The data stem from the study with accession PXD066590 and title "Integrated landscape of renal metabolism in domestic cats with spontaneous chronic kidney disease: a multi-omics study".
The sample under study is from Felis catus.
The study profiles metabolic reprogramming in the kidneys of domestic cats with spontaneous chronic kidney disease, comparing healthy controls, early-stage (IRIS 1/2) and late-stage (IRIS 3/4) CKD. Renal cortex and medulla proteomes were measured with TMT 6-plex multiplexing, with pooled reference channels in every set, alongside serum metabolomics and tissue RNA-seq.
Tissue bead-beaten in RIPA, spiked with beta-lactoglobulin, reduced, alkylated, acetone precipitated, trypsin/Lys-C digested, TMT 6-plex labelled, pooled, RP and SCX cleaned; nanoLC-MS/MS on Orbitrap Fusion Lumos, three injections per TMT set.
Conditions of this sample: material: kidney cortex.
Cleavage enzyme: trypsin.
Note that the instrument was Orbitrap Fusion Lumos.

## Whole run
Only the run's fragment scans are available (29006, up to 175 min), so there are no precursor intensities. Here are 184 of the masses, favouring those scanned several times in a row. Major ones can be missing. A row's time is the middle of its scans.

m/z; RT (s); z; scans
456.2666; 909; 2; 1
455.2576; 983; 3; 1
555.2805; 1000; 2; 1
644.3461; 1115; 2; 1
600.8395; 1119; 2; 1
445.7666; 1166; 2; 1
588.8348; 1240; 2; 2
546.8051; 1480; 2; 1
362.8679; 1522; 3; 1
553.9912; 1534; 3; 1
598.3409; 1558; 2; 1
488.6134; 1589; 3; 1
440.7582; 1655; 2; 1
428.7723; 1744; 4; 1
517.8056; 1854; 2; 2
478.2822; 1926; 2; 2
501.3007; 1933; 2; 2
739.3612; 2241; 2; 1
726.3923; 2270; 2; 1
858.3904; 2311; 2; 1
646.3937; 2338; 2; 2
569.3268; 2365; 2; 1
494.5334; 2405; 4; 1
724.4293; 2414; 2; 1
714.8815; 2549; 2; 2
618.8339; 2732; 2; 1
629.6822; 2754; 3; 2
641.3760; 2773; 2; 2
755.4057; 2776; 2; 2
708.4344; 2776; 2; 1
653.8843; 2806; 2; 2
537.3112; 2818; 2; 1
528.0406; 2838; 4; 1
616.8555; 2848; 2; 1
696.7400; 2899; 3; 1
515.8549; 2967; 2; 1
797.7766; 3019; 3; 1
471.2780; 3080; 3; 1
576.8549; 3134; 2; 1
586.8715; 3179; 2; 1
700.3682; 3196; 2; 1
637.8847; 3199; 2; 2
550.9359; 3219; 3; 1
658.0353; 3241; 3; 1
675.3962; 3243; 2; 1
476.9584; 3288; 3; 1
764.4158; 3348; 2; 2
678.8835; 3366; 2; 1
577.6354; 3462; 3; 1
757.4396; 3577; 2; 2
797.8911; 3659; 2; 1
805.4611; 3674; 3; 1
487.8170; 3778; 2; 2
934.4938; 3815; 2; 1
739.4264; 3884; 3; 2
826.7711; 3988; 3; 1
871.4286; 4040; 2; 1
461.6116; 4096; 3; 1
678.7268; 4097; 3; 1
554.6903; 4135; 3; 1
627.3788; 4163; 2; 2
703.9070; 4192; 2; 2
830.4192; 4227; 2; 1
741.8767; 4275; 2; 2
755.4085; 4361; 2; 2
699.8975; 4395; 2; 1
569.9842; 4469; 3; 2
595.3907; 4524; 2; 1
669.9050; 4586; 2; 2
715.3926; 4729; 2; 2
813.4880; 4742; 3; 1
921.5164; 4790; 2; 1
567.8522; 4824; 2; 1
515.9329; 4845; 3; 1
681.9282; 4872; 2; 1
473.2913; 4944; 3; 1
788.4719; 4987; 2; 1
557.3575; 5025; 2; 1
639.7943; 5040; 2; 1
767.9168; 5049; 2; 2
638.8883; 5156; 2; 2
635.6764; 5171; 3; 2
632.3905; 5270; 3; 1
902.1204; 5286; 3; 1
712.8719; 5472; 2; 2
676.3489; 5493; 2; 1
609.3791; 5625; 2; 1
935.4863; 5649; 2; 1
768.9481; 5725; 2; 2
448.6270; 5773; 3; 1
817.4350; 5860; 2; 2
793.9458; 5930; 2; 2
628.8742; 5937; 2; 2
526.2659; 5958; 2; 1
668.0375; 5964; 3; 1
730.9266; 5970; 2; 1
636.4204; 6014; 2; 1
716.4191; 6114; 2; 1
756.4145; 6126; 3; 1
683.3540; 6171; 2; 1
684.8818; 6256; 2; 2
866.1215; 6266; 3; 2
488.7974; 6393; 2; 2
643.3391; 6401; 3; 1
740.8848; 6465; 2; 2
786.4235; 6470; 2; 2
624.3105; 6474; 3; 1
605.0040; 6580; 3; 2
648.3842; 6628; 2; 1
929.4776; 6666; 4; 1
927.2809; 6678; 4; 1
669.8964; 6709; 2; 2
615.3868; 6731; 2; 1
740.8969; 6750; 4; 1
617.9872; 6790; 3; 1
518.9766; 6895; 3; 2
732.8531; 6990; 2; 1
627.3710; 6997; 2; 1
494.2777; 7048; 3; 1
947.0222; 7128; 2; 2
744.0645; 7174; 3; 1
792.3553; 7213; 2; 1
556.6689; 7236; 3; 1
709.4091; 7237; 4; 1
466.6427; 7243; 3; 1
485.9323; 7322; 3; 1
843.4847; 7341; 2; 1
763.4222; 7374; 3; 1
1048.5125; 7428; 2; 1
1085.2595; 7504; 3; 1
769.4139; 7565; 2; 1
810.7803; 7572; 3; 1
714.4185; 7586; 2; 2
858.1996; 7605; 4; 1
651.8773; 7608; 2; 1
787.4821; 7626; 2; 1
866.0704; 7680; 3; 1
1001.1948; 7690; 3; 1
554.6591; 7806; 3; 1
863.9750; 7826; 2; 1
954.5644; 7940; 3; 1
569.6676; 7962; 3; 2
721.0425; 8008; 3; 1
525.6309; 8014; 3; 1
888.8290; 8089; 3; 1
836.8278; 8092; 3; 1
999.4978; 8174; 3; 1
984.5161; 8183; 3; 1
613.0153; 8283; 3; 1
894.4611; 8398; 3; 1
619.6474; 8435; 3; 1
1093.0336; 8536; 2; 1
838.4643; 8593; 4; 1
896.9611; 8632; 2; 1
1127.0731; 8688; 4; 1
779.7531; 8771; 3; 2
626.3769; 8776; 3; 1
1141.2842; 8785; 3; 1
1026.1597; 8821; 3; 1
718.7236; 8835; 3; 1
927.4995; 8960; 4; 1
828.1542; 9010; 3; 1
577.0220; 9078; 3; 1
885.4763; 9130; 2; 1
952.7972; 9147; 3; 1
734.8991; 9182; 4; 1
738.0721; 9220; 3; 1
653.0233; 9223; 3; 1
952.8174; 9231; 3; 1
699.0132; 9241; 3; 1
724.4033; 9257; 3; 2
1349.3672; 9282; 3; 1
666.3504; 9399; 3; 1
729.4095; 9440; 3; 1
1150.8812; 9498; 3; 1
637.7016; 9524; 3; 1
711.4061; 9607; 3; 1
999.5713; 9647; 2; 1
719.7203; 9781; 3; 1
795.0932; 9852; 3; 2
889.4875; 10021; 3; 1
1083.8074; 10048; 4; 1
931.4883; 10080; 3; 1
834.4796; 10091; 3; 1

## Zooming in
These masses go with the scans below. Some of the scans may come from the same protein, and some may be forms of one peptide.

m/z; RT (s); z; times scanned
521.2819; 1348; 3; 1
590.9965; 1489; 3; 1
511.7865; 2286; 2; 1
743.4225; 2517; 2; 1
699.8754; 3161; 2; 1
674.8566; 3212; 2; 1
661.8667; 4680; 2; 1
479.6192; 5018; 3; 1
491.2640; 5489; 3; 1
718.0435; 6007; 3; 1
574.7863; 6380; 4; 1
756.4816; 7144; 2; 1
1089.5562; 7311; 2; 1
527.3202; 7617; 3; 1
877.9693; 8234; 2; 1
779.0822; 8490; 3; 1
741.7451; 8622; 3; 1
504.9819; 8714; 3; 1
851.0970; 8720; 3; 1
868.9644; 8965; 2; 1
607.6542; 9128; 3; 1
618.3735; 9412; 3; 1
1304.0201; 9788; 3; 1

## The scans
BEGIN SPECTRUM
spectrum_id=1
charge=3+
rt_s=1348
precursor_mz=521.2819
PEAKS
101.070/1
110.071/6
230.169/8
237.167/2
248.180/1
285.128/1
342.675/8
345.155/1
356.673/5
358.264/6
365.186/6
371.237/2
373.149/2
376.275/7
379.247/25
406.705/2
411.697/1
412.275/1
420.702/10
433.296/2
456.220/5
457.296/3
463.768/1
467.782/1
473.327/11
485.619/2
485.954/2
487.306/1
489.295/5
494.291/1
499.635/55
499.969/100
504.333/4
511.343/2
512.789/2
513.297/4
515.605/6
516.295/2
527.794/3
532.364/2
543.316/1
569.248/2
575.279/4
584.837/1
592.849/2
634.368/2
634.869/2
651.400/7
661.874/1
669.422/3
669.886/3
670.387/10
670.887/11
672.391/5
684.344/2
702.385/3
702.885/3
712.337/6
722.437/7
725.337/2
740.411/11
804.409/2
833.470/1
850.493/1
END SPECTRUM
Peak labels:
101.070,Q immonium
110.071,H immonium
230.169,intact tag
356.673,b4^2
358.264,y1-18
376.275,y1
411.697,b5-18^2
420.702,b5^2
456.220,b6^2
487.306,y2-17
504.333,y2
515.605,prec-17^3
575.279,b3
651.400,y3
684.344,a4
712.337,b4
722.437,y4
833.470,y5-17
850.493,y5
Candidate: [TMT6plex]-QC[Carbamidomethyl]GHQAFQK[TMT6plex]
Reliability: 99%
Other possibilities: -
Protein: ATP-dependent (S)-NAD(P)H-hydrate dehydratase (CARKD, A0ABI7WHA6)

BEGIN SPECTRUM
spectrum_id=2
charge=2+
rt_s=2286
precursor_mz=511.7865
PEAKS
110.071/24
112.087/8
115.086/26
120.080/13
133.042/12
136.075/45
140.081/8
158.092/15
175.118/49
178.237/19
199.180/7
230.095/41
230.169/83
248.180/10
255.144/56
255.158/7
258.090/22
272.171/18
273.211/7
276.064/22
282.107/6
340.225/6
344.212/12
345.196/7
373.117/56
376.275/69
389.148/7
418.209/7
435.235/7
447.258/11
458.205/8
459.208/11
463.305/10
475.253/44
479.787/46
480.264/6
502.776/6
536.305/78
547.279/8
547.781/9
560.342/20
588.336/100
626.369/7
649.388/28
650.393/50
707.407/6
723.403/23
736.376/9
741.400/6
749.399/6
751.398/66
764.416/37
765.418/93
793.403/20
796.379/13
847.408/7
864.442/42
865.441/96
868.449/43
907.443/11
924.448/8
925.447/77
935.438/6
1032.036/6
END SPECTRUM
Peak labels:
112.087,R-17 immonium
136.075,Y immonium
158.092,y1-17
175.118,y1
230.169,intact tag
255.144,y2-17
272.171,y2
344.212,b2
418.209,y3-17
435.235,y3
447.258,a3
475.253,b3
502.776,prec-18^2
560.342,a4
588.336,b4
723.403,a5
736.376,y6
751.398,b5
Candidate: [TMT6plex]-GGMLYPR
Reliability: 99%
Other possibilities: -
Protein: Beta-glucuronidase (GUSB, O97524)

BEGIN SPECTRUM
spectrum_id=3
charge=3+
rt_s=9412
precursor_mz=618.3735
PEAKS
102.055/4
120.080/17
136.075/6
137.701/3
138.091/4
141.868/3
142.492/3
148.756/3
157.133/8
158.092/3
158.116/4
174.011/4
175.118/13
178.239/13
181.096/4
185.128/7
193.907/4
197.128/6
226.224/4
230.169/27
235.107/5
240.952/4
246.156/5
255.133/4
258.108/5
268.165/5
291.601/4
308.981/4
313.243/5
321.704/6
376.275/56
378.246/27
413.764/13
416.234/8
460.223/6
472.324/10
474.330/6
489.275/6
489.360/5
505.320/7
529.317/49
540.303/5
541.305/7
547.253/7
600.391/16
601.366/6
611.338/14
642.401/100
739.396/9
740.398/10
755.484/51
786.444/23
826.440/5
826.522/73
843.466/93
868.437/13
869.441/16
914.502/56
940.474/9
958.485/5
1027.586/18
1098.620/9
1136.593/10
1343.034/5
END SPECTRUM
Peak labels:
102.055,E immonium
157.133,AI-28 internal
158.092,y1-17
175.118,y1
185.128,AI internal
230.169,intact tag
246.156,y2
258.108,QE internal
416.234,b2
472.324,y4
529.317,b3
541.305,y11-17^2
601.366,y5
642.401,b4
755.484,b5
786.444,y7
826.440,y8-17
826.522,b6
843.466,y8
914.502,y9
1027.586,y10
1098.620,y11
Candidate: [TMT6plex]-DAIILAIAGGQELLAR
Reliability: 99%
Other possibilities: -
Protein: Protein transport protein Sec31A (SEC31A, A0ABI7YAX8)

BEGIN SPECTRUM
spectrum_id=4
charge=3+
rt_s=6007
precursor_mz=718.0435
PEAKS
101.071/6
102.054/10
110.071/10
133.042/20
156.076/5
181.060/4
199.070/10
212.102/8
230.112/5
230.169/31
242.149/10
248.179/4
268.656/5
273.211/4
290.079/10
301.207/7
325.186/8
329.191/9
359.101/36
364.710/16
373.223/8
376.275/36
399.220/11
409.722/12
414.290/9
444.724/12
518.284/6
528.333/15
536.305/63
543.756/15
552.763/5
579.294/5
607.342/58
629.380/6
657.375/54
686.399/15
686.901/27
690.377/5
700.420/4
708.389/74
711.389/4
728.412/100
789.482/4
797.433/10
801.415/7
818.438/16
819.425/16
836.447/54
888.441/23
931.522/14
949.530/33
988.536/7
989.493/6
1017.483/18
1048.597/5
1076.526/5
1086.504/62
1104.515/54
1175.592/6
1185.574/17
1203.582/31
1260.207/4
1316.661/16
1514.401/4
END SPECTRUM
Peak labels:
101.071,Q immonium
102.054,E immonium
133.042,C(cam) immonium
212.102,QT-18 internal
230.112,QT internal
230.169,intact tag
242.149,IQ internal
268.656,y2^2
273.211,a1
290.079,C[Carbamidomethyl]E internal
301.207,b1
376.275,y1
409.722,y5-18^2
414.290,b2
528.333,b3
536.305,y2
607.342,y3
629.380,a4
657.375,b4
690.377,y4-18
700.420,a5
708.389,y4
711.389,b5-17
728.412,b5
818.438,y5-18
819.425,y5-17
836.447,y5
888.441,b6
931.522,y6-18
949.530,y6
989.493,a7
1017.483,b7
1048.597,y7
1076.526,a8
1086.504,b8-18
1104.515,b8
1175.592,a9
1185.574,b9-18
1203.582,b9
1316.661,b10
Candidate: [TMT6plex]-ALNEAC[Carbamidomethyl]ESVIQTAC[Carbamidomethyl]K[TMT6plex]
Reliability: 99%
Other possibilities: -
Protein: Golgi apparatus protein 1 (GLG1, A0ABI7W0W0)

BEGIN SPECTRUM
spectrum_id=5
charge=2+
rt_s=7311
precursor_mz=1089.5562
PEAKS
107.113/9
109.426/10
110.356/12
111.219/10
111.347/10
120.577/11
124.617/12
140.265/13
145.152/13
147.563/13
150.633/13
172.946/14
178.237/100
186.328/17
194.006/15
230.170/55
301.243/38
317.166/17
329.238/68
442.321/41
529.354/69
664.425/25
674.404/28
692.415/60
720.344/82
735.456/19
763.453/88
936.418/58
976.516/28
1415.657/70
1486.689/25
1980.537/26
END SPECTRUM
Peak labels:
230.170,intact tag
301.243,a1
329.238,b1
442.321,b2
529.354,b3
664.425,a4
674.404,b4-18
692.415,b4
720.344,y6
735.456,a5
763.453,b5
936.418,y8
1415.657,y13
1486.689,y14
Candidate: [TMT6plex]-VLSYAPGPLDTDMQQSAR
Reliability: 90%
Other possibilities: -
Protein: Sepiapterin reductase (SPR, A0ABI7XKL8)

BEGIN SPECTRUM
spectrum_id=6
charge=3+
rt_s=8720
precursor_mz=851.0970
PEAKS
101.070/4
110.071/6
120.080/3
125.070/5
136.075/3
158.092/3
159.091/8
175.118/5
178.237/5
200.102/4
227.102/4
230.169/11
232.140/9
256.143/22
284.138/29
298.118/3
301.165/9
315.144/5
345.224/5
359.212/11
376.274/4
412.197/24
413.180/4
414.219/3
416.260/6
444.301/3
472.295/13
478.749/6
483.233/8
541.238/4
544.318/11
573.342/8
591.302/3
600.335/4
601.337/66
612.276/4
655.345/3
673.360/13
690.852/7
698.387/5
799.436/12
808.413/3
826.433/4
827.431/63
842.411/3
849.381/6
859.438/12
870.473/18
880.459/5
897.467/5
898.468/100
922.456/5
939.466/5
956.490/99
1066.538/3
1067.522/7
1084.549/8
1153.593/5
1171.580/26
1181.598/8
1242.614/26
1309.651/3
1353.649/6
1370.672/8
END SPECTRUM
Peak labels:
101.070,Q immonium
158.092,y1-17
159.091,W immonium
175.118,y1
200.102,QA internal
227.102,EP internal
230.169,intact tag
232.140,y2
256.143,PW-28 internal
284.138,PW internal
315.144,WQ internal
345.224,y3
359.212,b1
412.197,PWQ internal
413.180,PWE internal
416.260,y4
444.301,a2
472.295,b2
478.749,y8^2
483.233,APWQ internal
541.238,QPWE internal
544.318,y5
573.342,a3
601.337,b3
612.276,PWEQA internal
655.345,y6-18
673.360,y6
698.387,b4
799.436,a5
827.431,b5
842.411,y7-17
859.438,y7
870.473,a6
880.459,b6-18
898.468,b6
939.466,y8-17
956.490,y8
1066.538,y9-18
1067.522,y9-17
1084.549,y9
1171.580,y10
1181.598,b8
1242.614,y11
1309.651,b9
1353.649,y12-17
1370.672,y12
Candidate: [TMT6plex]-ELEPEAPWQASQPWEQALGR
Reliability: 99%
Other possibilities: -
Protein: Apolipoprotein E (NOP53, A0ABI7Y791)

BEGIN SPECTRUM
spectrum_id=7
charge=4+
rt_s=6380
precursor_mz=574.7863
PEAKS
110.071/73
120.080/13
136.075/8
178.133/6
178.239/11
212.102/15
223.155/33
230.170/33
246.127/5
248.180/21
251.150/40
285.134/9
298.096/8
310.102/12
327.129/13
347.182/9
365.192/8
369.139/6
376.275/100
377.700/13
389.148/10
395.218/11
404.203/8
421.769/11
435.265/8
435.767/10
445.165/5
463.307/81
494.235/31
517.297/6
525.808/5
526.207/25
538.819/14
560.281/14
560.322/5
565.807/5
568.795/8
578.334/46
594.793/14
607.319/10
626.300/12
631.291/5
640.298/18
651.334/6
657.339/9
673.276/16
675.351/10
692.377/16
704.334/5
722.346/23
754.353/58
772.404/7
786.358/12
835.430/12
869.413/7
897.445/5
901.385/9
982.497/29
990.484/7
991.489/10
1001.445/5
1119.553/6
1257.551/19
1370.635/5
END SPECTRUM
Peak labels:
110.071,H immonium
120.080,F immonium
212.102,PN internal
223.155,a2
230.170,intact tag
251.150,b2
285.134,FH internal
298.096,HC[Carbamidomethyl] internal
327.129,DPN internal
347.182,b3-18
365.192,b3
376.275,y1
389.148,C[Carbamidomethyl]ID internal
395.218,y5^2
445.165,FHC[Carbamidomethyl] internal
463.307,y2
494.235,b4
526.207,HC[Carbamidomethyl]ID internal
560.281,b9^2
560.322,y3-18
578.334,y3
607.319,b5
631.291,b10-18^2
640.298,b10^2
675.351,y4-17
692.377,y4
704.334,b6-18
722.346,b6
754.353,b12^2
772.404,y5-17
835.430,b7
982.497,b8
1119.553,b9
Candidate: HLNEIDLFHC[Carbamidomethyl]IDPNDSK[TMT6plex]
Reliability: 99%
Other possibilities: -
Protein: Prostaglandin E synthase 3 (PTGES3, A0ABI7X6W0)

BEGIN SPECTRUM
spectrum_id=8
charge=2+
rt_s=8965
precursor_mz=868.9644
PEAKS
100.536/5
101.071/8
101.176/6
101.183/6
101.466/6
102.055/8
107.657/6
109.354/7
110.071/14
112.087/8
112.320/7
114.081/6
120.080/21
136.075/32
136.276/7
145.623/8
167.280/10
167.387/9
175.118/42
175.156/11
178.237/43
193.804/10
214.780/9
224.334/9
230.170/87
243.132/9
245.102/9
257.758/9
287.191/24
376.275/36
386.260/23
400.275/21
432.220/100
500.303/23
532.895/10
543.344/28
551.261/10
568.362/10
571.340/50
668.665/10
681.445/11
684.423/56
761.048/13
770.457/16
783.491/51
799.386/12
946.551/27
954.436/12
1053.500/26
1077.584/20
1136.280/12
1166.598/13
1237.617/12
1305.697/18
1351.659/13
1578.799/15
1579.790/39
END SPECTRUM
Peak labels:
112.087,R-17 immonium
136.075,Y immonium
175.118,y1
230.170,intact tag
287.191,b1
386.260,b2
432.220,y4
500.303,b3
543.344,a4
571.340,b4
684.423,b5
783.491,b6
946.551,b7
954.436,y8
1053.500,y9
1077.584,b8
1166.598,y10
1237.617,y11
1305.697,b10
1351.659,y12
Candidate: [TMT6plex]-GVNAIVYMIDAADR
Reliability: 99%
Other possibilities: -
Protein: ADP-ribosylation factor-like protein 8B (ARL8B, A0ABI7W4C8)

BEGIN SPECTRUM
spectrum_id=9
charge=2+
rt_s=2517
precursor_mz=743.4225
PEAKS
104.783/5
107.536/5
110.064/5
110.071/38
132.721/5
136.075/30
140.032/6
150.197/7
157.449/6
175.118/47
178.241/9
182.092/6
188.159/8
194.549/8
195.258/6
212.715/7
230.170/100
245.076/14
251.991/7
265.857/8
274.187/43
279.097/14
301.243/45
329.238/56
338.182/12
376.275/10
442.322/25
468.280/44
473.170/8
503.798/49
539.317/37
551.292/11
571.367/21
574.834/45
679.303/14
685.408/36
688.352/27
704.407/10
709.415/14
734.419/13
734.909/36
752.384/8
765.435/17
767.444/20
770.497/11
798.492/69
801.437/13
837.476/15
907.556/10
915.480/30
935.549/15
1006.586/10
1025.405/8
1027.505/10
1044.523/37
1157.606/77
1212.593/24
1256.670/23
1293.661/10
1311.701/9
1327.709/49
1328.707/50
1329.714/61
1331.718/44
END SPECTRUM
Peak labels:
110.071,H immonium
136.075,Y immonium
175.118,y1
230.170,intact tag
301.243,a1
329.238,b1
338.182,y2
442.322,b2
468.280,b6^2
503.798,b7^2
539.317,b8^2
551.292,y5
571.367,b3
574.834,b9^2
685.408,b4
688.352,y6
734.419,prec-18^2
734.909,prec-17^2
770.497,a5
798.492,b5
801.437,y7
907.556,a6
915.480,y8
935.549,b6
1006.586,b7
1027.505,y9-17
1044.523,y9
1157.606,y10
Candidate: [TMT6plex]-VIENLHAAAYR
Reliability: 99%
Other possibilities: -
Protein: Ubiquinol-cytochrome c reductase core protein 2 (UQCRC2, A0ABI7YQ76)

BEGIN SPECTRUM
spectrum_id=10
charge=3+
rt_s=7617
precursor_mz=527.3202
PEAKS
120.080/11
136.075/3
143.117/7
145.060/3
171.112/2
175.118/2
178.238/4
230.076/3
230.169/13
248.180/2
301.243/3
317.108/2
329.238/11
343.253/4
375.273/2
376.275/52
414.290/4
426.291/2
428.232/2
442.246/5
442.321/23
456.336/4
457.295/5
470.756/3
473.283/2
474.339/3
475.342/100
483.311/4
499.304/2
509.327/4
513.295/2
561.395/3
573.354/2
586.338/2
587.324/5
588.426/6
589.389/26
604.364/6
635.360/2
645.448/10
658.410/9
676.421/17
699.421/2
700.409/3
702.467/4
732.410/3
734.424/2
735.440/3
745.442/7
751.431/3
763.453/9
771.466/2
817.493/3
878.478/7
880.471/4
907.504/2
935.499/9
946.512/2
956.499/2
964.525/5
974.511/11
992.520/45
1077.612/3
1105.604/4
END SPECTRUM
Peak labels:
120.080,F immonium
143.117,GI-28 internal
171.112,GI internal
230.076,N[Deamidated]GG internal
230.169,intact tag
301.243,a1
317.108,SN[Deamidated]GG internal
329.238,b1
376.275,y1
442.321,b2
475.342,y2
561.395,a3
588.426,y3
589.389,b3
645.448,y4
658.410,b4-18
676.421,b4
702.467,y5
745.442,b5-18
763.453,b5
817.493,y6
878.478,b6
907.504,a7
935.499,b7
964.525,a8
974.511,b8-18
992.520,b8
1077.612,a9
1105.604,b9
Candidate: [TMT6plex]-VLFSSN[Deamidated]GGIVK[TMT6plex]
Reliability: 99%
Other possibilities: -
Protein: Polypyrimidine tract-binding protein 1 (PTBP1, A0ABI8A5M5)

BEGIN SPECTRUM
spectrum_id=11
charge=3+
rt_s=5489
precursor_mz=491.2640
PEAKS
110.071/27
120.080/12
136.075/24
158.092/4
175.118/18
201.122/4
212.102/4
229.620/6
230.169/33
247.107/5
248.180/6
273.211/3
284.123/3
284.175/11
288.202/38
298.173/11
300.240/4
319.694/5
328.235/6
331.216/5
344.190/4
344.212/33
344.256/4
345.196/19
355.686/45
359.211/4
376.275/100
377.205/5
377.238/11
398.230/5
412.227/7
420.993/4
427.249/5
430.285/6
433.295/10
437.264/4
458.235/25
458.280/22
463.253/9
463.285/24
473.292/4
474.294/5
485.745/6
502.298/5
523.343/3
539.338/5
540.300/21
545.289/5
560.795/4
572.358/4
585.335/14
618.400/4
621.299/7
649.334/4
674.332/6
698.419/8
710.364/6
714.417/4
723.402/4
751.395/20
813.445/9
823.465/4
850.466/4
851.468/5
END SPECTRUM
Peak labels:
110.071,H immonium
158.092,y1-17
175.118,y1
230.169,intact tag
288.202,y2
298.173,b3^2
345.196,b1
355.686,b4^2
412.227,b5^2
430.285,a2
458.280,b2
485.745,b6^2
502.298,y4
585.335,y5-64
649.334,y5
698.419,y6-64
710.364,b4
813.445,y7-64
Candidate: [TMT6plex]-DLHDLM[Oxidation]VDLR
Reliability: 99%
Other possibilities: -
Protein: Coiled-coil domain containing 51 (CCDC51, A0ABI8ALV5)

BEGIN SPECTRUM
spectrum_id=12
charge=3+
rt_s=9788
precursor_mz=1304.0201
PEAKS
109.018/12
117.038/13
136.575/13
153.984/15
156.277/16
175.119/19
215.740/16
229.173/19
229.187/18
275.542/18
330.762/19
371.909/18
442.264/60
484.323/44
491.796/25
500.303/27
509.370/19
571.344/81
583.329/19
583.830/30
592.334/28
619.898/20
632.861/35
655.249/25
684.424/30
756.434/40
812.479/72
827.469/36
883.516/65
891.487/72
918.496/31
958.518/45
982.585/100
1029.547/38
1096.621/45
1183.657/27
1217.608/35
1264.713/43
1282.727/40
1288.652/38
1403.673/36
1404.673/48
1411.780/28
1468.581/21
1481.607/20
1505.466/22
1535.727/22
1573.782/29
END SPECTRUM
Peak labels:
175.119,y1
484.323,y4
500.303,b3
571.344,b4
684.424,b5
756.434,y7
812.479,b6
827.469,y8
883.516,b7
958.518,y9
982.585,b8
1029.547,y10
1096.621,b9
1183.657,b10
1217.608,y12
1264.713,b11-18
1282.727,b11
1288.652,y13
1403.673,y14
1404.673,y14+i
1573.782,y16
Candidate: [TMT6plex]-AQAALQAVNSVQSGNLALAASAAAVDAGMAMAGQSPVLR
Reliability: 98%
Other possibilities: -
Protein: Polypyrimidine tract-binding protein 1 (PTBP1, A0ABI8A5M5)

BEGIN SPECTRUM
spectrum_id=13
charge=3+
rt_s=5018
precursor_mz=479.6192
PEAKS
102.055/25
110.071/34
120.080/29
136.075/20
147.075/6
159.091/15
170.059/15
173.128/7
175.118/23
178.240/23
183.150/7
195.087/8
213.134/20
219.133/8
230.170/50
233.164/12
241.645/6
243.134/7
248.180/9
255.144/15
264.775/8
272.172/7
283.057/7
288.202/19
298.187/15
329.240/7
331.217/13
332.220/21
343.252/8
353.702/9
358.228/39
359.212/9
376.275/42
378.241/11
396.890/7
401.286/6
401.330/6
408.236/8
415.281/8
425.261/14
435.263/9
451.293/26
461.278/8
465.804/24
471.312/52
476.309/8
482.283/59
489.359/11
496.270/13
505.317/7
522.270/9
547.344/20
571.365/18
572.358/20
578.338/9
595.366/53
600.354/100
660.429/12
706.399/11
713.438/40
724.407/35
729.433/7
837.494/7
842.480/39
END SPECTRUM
Peak labels:
102.055,E immonium
110.071,H immonium
175.118,y1
195.087,GH internal
213.134,y3^2
230.170,intact tag
241.645,y4^2
243.134,LE internal
288.202,y2
298.187,y5^2
353.702,y6-18^2
358.228,b1
408.236,y3-17
425.261,y3
471.312,b2
482.283,y4
572.358,a3
578.338,y5-17
595.366,y5
600.354,b3
706.399,y6-18
713.438,b4
724.407,y6
837.494,y7
842.480,b5
Candidate: [TMT6plex]-QLELELGHLR
Reliability: 99%
Other possibilities: -
Protein: SUN domain-containing protein (SUN1, A0ABI7WBF6)

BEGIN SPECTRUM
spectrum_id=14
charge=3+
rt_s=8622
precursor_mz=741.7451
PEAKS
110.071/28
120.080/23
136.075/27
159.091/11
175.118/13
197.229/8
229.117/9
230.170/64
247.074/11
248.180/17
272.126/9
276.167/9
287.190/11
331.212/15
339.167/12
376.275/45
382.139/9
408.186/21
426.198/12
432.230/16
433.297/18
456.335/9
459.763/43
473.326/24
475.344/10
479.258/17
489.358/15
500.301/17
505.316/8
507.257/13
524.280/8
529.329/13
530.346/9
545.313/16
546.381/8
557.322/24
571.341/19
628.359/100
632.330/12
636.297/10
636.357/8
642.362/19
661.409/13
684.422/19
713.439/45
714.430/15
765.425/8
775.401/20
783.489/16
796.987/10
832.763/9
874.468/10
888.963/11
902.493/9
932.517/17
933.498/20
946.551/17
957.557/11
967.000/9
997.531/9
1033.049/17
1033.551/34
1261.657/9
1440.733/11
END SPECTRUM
Relative to scan 8, this peptide measures about 486.30 Da heavier. The peaks in common include that scan's b1, b3, b4, b5, b6 and b7. Shifted by that mass: scan 8's y8 to 1440.733 (y10 here).
Peak labels:
136.075,Y immonium
230.170,intact tag
287.190,b1
331.212,y3^2
376.275,y1
459.763,y6^2
500.301,b3
505.316,y2
571.341,b4
684.422,b5
783.489,b6
946.551,b7
1033.551,y7
1440.733,y10
Candidate: [TMT6plex]-GVNAIVYMIDAADREK[TMT6plex]
Reliability: 99%
Other possibilities: -
Protein: ADP-ribosylation factor-like protein 8B (ARL8B, A0ABI7W4C8)

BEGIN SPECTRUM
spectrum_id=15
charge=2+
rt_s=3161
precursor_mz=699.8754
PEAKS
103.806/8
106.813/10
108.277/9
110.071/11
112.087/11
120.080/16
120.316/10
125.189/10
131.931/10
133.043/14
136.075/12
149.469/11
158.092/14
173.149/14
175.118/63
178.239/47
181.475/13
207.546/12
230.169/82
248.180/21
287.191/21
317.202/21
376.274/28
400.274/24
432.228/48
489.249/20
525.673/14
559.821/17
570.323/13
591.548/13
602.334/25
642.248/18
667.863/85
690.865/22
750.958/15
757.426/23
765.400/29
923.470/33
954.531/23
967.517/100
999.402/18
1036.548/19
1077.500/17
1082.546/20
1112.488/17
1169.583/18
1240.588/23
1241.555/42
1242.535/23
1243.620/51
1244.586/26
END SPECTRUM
Peak labels:
112.087,R-17 immonium
136.075,Y immonium
158.092,y1-17
175.118,y1
230.169,intact tag
317.202,b1
432.228,b2
489.249,b3
602.334,b4
690.865,prec-18^2
765.400,b5
923.470,b7
967.517,y9
1036.548,b8
1082.546,y10
Candidate: [TMT6plex]-SDGIYTGLSTR
Reliability: 99%
Other possibilities: -
Protein: High affinity immunoglobulin epsilon receptor subunit gamma (A0ABI7Y371)

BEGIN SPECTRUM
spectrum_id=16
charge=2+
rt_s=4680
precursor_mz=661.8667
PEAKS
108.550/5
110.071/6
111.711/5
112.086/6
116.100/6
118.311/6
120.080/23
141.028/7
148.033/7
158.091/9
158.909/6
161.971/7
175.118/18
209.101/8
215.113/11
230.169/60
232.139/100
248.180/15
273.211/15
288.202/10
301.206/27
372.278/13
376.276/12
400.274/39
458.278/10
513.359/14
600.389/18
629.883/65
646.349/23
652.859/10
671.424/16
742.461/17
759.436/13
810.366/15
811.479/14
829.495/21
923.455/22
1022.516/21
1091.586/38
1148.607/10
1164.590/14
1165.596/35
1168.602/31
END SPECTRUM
Peak labels:
112.086,R-17 immonium
120.080,F immonium
158.091,y1-17
175.118,y1
215.113,y2-17
230.169,intact tag
232.139,y2
273.211,a1
301.206,b1
372.278,a2
400.274,b2
513.359,b3
600.389,b4
652.859,prec-18^2
671.424,b5
742.461,b6
810.366,y8
811.479,b7-18
829.495,b7
923.455,y9
1022.516,y10
1091.586,b9
1148.607,b10
Candidate: [TMT6plex]-AVLSAASFDGR
Reliability: 99%
Other possibilities: -
Protein: Protein transport protein Sec31A (SEC31A, A0ABI7YAX8)

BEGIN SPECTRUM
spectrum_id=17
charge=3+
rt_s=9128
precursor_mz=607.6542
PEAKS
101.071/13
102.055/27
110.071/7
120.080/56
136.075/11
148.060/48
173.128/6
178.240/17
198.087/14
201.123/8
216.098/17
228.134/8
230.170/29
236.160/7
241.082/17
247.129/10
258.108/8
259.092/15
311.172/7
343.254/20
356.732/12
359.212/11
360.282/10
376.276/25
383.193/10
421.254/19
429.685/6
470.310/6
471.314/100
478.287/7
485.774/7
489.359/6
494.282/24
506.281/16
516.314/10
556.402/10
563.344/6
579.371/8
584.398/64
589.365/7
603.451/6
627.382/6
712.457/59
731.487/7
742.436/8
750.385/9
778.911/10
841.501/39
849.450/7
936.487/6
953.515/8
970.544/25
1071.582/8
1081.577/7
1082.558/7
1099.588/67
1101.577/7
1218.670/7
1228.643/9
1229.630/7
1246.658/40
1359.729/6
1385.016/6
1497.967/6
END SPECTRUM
Peak labels:
101.071,Q immonium
102.055,E immonium
120.080,F immonium
148.060,y1
173.128,TV-28 internal
198.087,NT-18 internal
201.123,TV internal
216.098,NT internal
228.134,LN internal
230.170,intact tag
241.082,EE-18 internal
247.129,y2
258.108,QE internal
259.092,EE internal
343.254,b1
471.314,b2
556.402,a3
584.398,b3
712.457,b4
841.501,b5
953.515,b6-17
970.544,b6
1081.577,b7-18
1082.558,b7-17
1099.588,b7
1228.643,b8-18
1229.630,b8-17
1246.658,b8
1359.729,b9
Candidate: [TMT6plex]-LQLQEEEFLNTVE
Reliability: 99%
Other possibilities: -
Protein: Xaa-Arg dipeptidase (PM20D2, A0ABI7XM68)

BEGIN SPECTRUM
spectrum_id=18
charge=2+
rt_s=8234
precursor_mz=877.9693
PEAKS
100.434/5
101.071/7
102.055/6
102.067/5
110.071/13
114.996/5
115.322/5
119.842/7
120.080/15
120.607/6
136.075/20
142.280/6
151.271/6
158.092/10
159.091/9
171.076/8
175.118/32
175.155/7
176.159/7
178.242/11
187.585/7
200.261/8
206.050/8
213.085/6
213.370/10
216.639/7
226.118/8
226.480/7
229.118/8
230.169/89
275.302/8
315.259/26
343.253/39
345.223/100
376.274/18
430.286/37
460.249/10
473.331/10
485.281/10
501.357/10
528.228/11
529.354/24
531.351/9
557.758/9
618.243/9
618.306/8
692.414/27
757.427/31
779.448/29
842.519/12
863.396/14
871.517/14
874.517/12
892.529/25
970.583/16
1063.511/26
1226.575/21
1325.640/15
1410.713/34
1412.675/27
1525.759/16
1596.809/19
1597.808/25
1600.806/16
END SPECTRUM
Peak labels:
136.075,Y immonium
158.092,y1-17
175.118,y1
230.169,intact tag
315.259,a1
343.253,b1
345.223,y3
430.286,b2
460.249,y4
501.357,a3
529.354,b3
692.414,b4
779.448,b5
863.396,y9
874.517,b6-18
892.529,b6
1063.511,y11
1226.575,y12
1325.640,y13
1410.713,b12
1412.675,y14
Candidate: [TMT6plex]-ISVYSIMGGSADGLR
Reliability: 99%
Other possibilities: -
Protein: Protein transport protein Sec31A (SEC31A, A0ABI7YAX8)

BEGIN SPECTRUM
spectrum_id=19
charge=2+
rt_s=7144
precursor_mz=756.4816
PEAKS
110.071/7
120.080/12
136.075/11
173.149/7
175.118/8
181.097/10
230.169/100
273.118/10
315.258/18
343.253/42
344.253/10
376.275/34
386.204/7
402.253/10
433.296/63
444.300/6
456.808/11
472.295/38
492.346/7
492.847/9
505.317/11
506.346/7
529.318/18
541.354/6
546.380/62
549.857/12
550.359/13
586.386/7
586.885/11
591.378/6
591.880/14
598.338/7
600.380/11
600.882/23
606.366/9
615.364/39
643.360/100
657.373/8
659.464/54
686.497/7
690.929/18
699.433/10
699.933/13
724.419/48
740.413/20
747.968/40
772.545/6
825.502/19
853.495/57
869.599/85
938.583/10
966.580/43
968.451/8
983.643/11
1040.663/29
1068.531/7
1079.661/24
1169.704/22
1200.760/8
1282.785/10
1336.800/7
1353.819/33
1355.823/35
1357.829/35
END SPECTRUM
Peak labels:
230.169,intact tag
315.258,a1
343.253,b1
376.275,y1
433.296,y2
444.300,a2
472.295,b2
529.318,b3
546.380,y3
615.364,a4
643.360,b4
659.464,y4
740.413,b5
747.968,prec-17^2
772.545,y5
825.502,a6
853.495,b6
869.599,y6
938.583,a7
966.580,b7
983.643,y7
1040.663,y8
1079.661,b8
1169.704,y9
Candidate: [TMT6plex]-LEGNPIILGK[TMT6plex]
Reliability: 99%
Other possibilities: -
Protein: Mimecan (OGN, A0ABI7X2D5)

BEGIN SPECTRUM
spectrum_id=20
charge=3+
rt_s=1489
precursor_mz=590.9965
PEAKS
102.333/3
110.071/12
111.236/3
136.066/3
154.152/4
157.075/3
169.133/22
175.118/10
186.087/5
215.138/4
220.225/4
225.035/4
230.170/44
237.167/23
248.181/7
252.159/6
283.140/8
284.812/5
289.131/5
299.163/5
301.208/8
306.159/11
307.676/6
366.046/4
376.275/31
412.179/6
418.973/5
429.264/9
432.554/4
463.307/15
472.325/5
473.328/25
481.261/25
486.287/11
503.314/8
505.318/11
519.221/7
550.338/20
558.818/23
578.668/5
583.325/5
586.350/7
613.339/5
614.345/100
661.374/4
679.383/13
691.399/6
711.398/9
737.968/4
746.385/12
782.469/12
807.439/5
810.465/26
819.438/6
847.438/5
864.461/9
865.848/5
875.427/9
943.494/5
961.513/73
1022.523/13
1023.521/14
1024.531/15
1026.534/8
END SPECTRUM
Peak labels:
186.087,QG internal
230.170,intact tag
283.140,GQP internal
301.208,b1
376.275,y1
412.179,PGQE internal
429.264,b2
463.307,y2
481.261,y7^2
486.287,b3
550.338,y3
586.350,a4
614.345,b4
661.374,y4-18
679.383,y4
711.398,b5
782.469,a6
807.439,y5
810.465,b6
847.438,y6-17
864.461,y6
943.494,y7-18
961.513,y7
Candidate: [TMT6plex]-AQGQPVPGQESSK[TMT6plex]
Reliability: 99%
Other possibilities: -
Protein: Protein transport protein Sec31A (SEC31A, A0ABI7YAX8)

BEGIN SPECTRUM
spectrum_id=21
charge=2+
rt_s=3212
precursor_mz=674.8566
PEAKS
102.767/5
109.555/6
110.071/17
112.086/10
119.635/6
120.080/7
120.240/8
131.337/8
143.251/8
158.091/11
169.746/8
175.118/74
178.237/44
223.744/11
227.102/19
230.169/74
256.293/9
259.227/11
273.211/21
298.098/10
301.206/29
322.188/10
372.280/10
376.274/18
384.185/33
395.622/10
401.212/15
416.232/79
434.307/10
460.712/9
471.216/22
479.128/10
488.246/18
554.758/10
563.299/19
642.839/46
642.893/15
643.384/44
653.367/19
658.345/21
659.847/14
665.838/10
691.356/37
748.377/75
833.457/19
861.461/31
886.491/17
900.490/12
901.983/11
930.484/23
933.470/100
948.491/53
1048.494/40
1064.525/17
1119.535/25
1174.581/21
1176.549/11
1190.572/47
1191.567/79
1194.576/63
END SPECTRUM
Peak labels:
112.086,R-17 immonium
120.080,F immonium
158.091,y1-17
175.118,y1
227.102,PE internal
230.169,intact tag
273.211,a1
301.206,b1
384.185,y3-17
401.212,y3
416.232,b2
471.216,y4-17
488.246,y4
563.299,b3
658.345,y6
665.838,prec-18^2
691.356,b4
748.377,b5
861.461,b6
930.484,b7-18
933.470,y8
948.491,b7
1048.494,y9
1174.581,b9
Candidate: [TMT6plex]-ADFQGISPER
Reliability: 99%
Other possibilities: -
Protein: Dolichyl-diphosphooligosaccharide--protein glycosyltransferase subunit DAD1 (DAD1, A0ABI7YVW9)

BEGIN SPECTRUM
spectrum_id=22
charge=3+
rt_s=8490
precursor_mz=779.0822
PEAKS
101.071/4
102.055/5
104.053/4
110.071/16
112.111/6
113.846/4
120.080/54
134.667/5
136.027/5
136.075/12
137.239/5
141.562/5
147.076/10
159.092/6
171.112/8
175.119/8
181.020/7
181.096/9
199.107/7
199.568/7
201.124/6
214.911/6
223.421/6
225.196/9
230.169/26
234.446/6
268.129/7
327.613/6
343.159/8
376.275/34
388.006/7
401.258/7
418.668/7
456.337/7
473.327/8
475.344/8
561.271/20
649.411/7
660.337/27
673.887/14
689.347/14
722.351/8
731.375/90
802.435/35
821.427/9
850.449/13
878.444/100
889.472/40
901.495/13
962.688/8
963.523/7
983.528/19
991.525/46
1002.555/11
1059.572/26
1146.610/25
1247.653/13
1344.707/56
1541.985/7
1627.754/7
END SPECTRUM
Peak labels:
102.055,E immonium
120.080,F immonium
171.112,VA internal
175.119,y1
181.096,PT-18 internal
199.107,PT internal
201.124,LS internal
230.169,intact tag
343.159,PTSG internal
561.271,b3
660.337,b4
731.375,b5
802.435,y7
850.449,a6
878.444,b6
889.472,y8
991.525,b7
1002.555,y9
1059.572,y10
1146.610,y11
1247.653,y12
1344.707,y13
Candidate: [TMT6plex]-ESDVAFIPTSGLSGENLITR
Reliability: 99%
Other possibilities: -
Protein: HBS1-like protein (HBS1L, A0ABI7X7N3)

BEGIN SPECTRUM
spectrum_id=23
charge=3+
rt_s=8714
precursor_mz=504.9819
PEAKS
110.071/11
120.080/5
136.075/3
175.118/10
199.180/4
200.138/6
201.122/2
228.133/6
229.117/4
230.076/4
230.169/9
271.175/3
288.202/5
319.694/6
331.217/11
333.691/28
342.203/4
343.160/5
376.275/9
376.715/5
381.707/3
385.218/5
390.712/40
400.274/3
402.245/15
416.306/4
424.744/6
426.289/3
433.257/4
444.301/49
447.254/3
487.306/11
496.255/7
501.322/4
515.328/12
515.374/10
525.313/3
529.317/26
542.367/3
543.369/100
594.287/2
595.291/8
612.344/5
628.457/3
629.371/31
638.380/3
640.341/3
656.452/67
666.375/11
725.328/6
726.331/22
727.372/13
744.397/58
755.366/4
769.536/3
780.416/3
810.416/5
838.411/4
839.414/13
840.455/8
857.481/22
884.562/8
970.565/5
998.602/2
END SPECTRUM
Peak labels:
175.118,y1
200.138,NL-28 internal
201.122,LD-28 internal
228.133,NL internal
229.117,LD internal
230.076,DN internal
230.169,intact tag
271.175,y2-17
288.202,y2
331.217,b1
342.203,LLD internal
343.160,LDN internal
385.218,y3-17
402.245,y3
416.306,a2
426.289,b2-18
444.301,b2
515.328,y4
515.374,a3
543.369,b3
612.344,y5-17
628.457,a4
629.371,y5
656.452,b4
727.372,y6-17
744.397,y6
769.536,b5
840.455,y7-17
857.481,y7
884.562,b6
970.565,y8
998.602,b7
Candidate: [TMT6plex]-TLVLLDNLNLR
Reliability: 99%
Other possibilities: -
Protein: Dolichyl-diphosphooligosaccharide--protein glycosyltransferase 48 kDa subunit (DDOST, A0ABI7ZZP4)

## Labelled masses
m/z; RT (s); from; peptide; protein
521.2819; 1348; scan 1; [TMT6plex]-QC[Carbamidomethyl]GHQAFQK[TMT6plex]; CARKD
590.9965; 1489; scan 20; [TMT6plex]-AQGQPVPGQESSK[TMT6plex]; SEC31A
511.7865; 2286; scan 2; [TMT6plex]-GGMLYPR; GUSB
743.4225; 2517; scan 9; [TMT6plex]-VIENLHAAAYR; UQCRC2
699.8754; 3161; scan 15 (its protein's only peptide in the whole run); [TMT6plex]-SDGIYTGLSTR; High affinity immunoglobulin epsilon receptor subunit gamma (A0ABI7Y371) (rests on one peptide)
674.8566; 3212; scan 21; [TMT6plex]-ADFQGISPER; DAD1
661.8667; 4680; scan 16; [TMT6plex]-AVLSAASFDGR; SEC31A
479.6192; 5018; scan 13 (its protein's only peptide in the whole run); [TMT6plex]-QLELELGHLR; SUN1 (rests on one peptide)
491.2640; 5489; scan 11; [TMT6plex]-DLHDLM[Oxidation]VDLR; CCDC51
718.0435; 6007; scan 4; [TMT6plex]-ALNEAC[Carbamidomethyl]ESVIQTAC[Carbamidomethyl]K[TMT6plex]; GLG1
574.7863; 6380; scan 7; HLNEIDLFHC[Carbamidomethyl]IDPNDSK[TMT6plex]; PTGES3
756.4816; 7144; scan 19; [TMT6plex]-LEGNPIILGK[TMT6plex]; OGN
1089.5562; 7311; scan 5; [TMT6plex]-VLSYAPGPLDTDMQQSAR; SPR
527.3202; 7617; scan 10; [TMT6plex]-VLFSSN[Deamidated]GGIVK[TMT6plex]; PTBP1
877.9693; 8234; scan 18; [TMT6plex]-ISVYSIMGGSADGLR; SEC31A
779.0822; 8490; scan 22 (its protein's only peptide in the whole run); [TMT6plex]-ESDVAFIPTSGLSGENLITR; HBS1L (rests on one peptide)
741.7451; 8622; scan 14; [TMT6plex]-GVNAIVYMIDAADREK[TMT6plex]; ARL8B
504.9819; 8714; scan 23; [TMT6plex]-TLVLLDNLNLR; DDOST
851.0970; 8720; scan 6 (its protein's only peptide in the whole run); [TMT6plex]-ELEPEAPWQASQPWEQALGR; NOP53 (rests on one peptide)
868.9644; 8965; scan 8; [TMT6plex]-GVNAIVYMIDAADR; ARL8B
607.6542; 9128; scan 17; [TMT6plex]-LQLQEEEFLNTVE; PM20D2
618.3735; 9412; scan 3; [TMT6plex]-DAIILAIAGGQELLAR; SEC31A
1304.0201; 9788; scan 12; [TMT6plex]-AQAALQAVNSVQSGNLALAASAAAVDAGMAMAGQSPVLR; PTBP1

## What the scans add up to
- Scans 3, 16, 18 and 20: 4 peptides of Protein transport protein Sec31A (SEC31A, A0ABI7YAX8). These scans cover residues 317-342, 597-612 and 789-801 of its 1234 residues.
- Scans 8 and 14: 2 peptides of ADP-ribosylation factor-like protein 8B (ARL8B, A0ABI7W4C8). These scans cover residues 88-103 of its 186 residues.
- Scans 10 and 12: 2 peptides of Polypyrimidine tract-binding protein 1 (PTBP1, A0ABI8A5M5). These scans cover residues 147-185 and 498-508 of its 557 residues.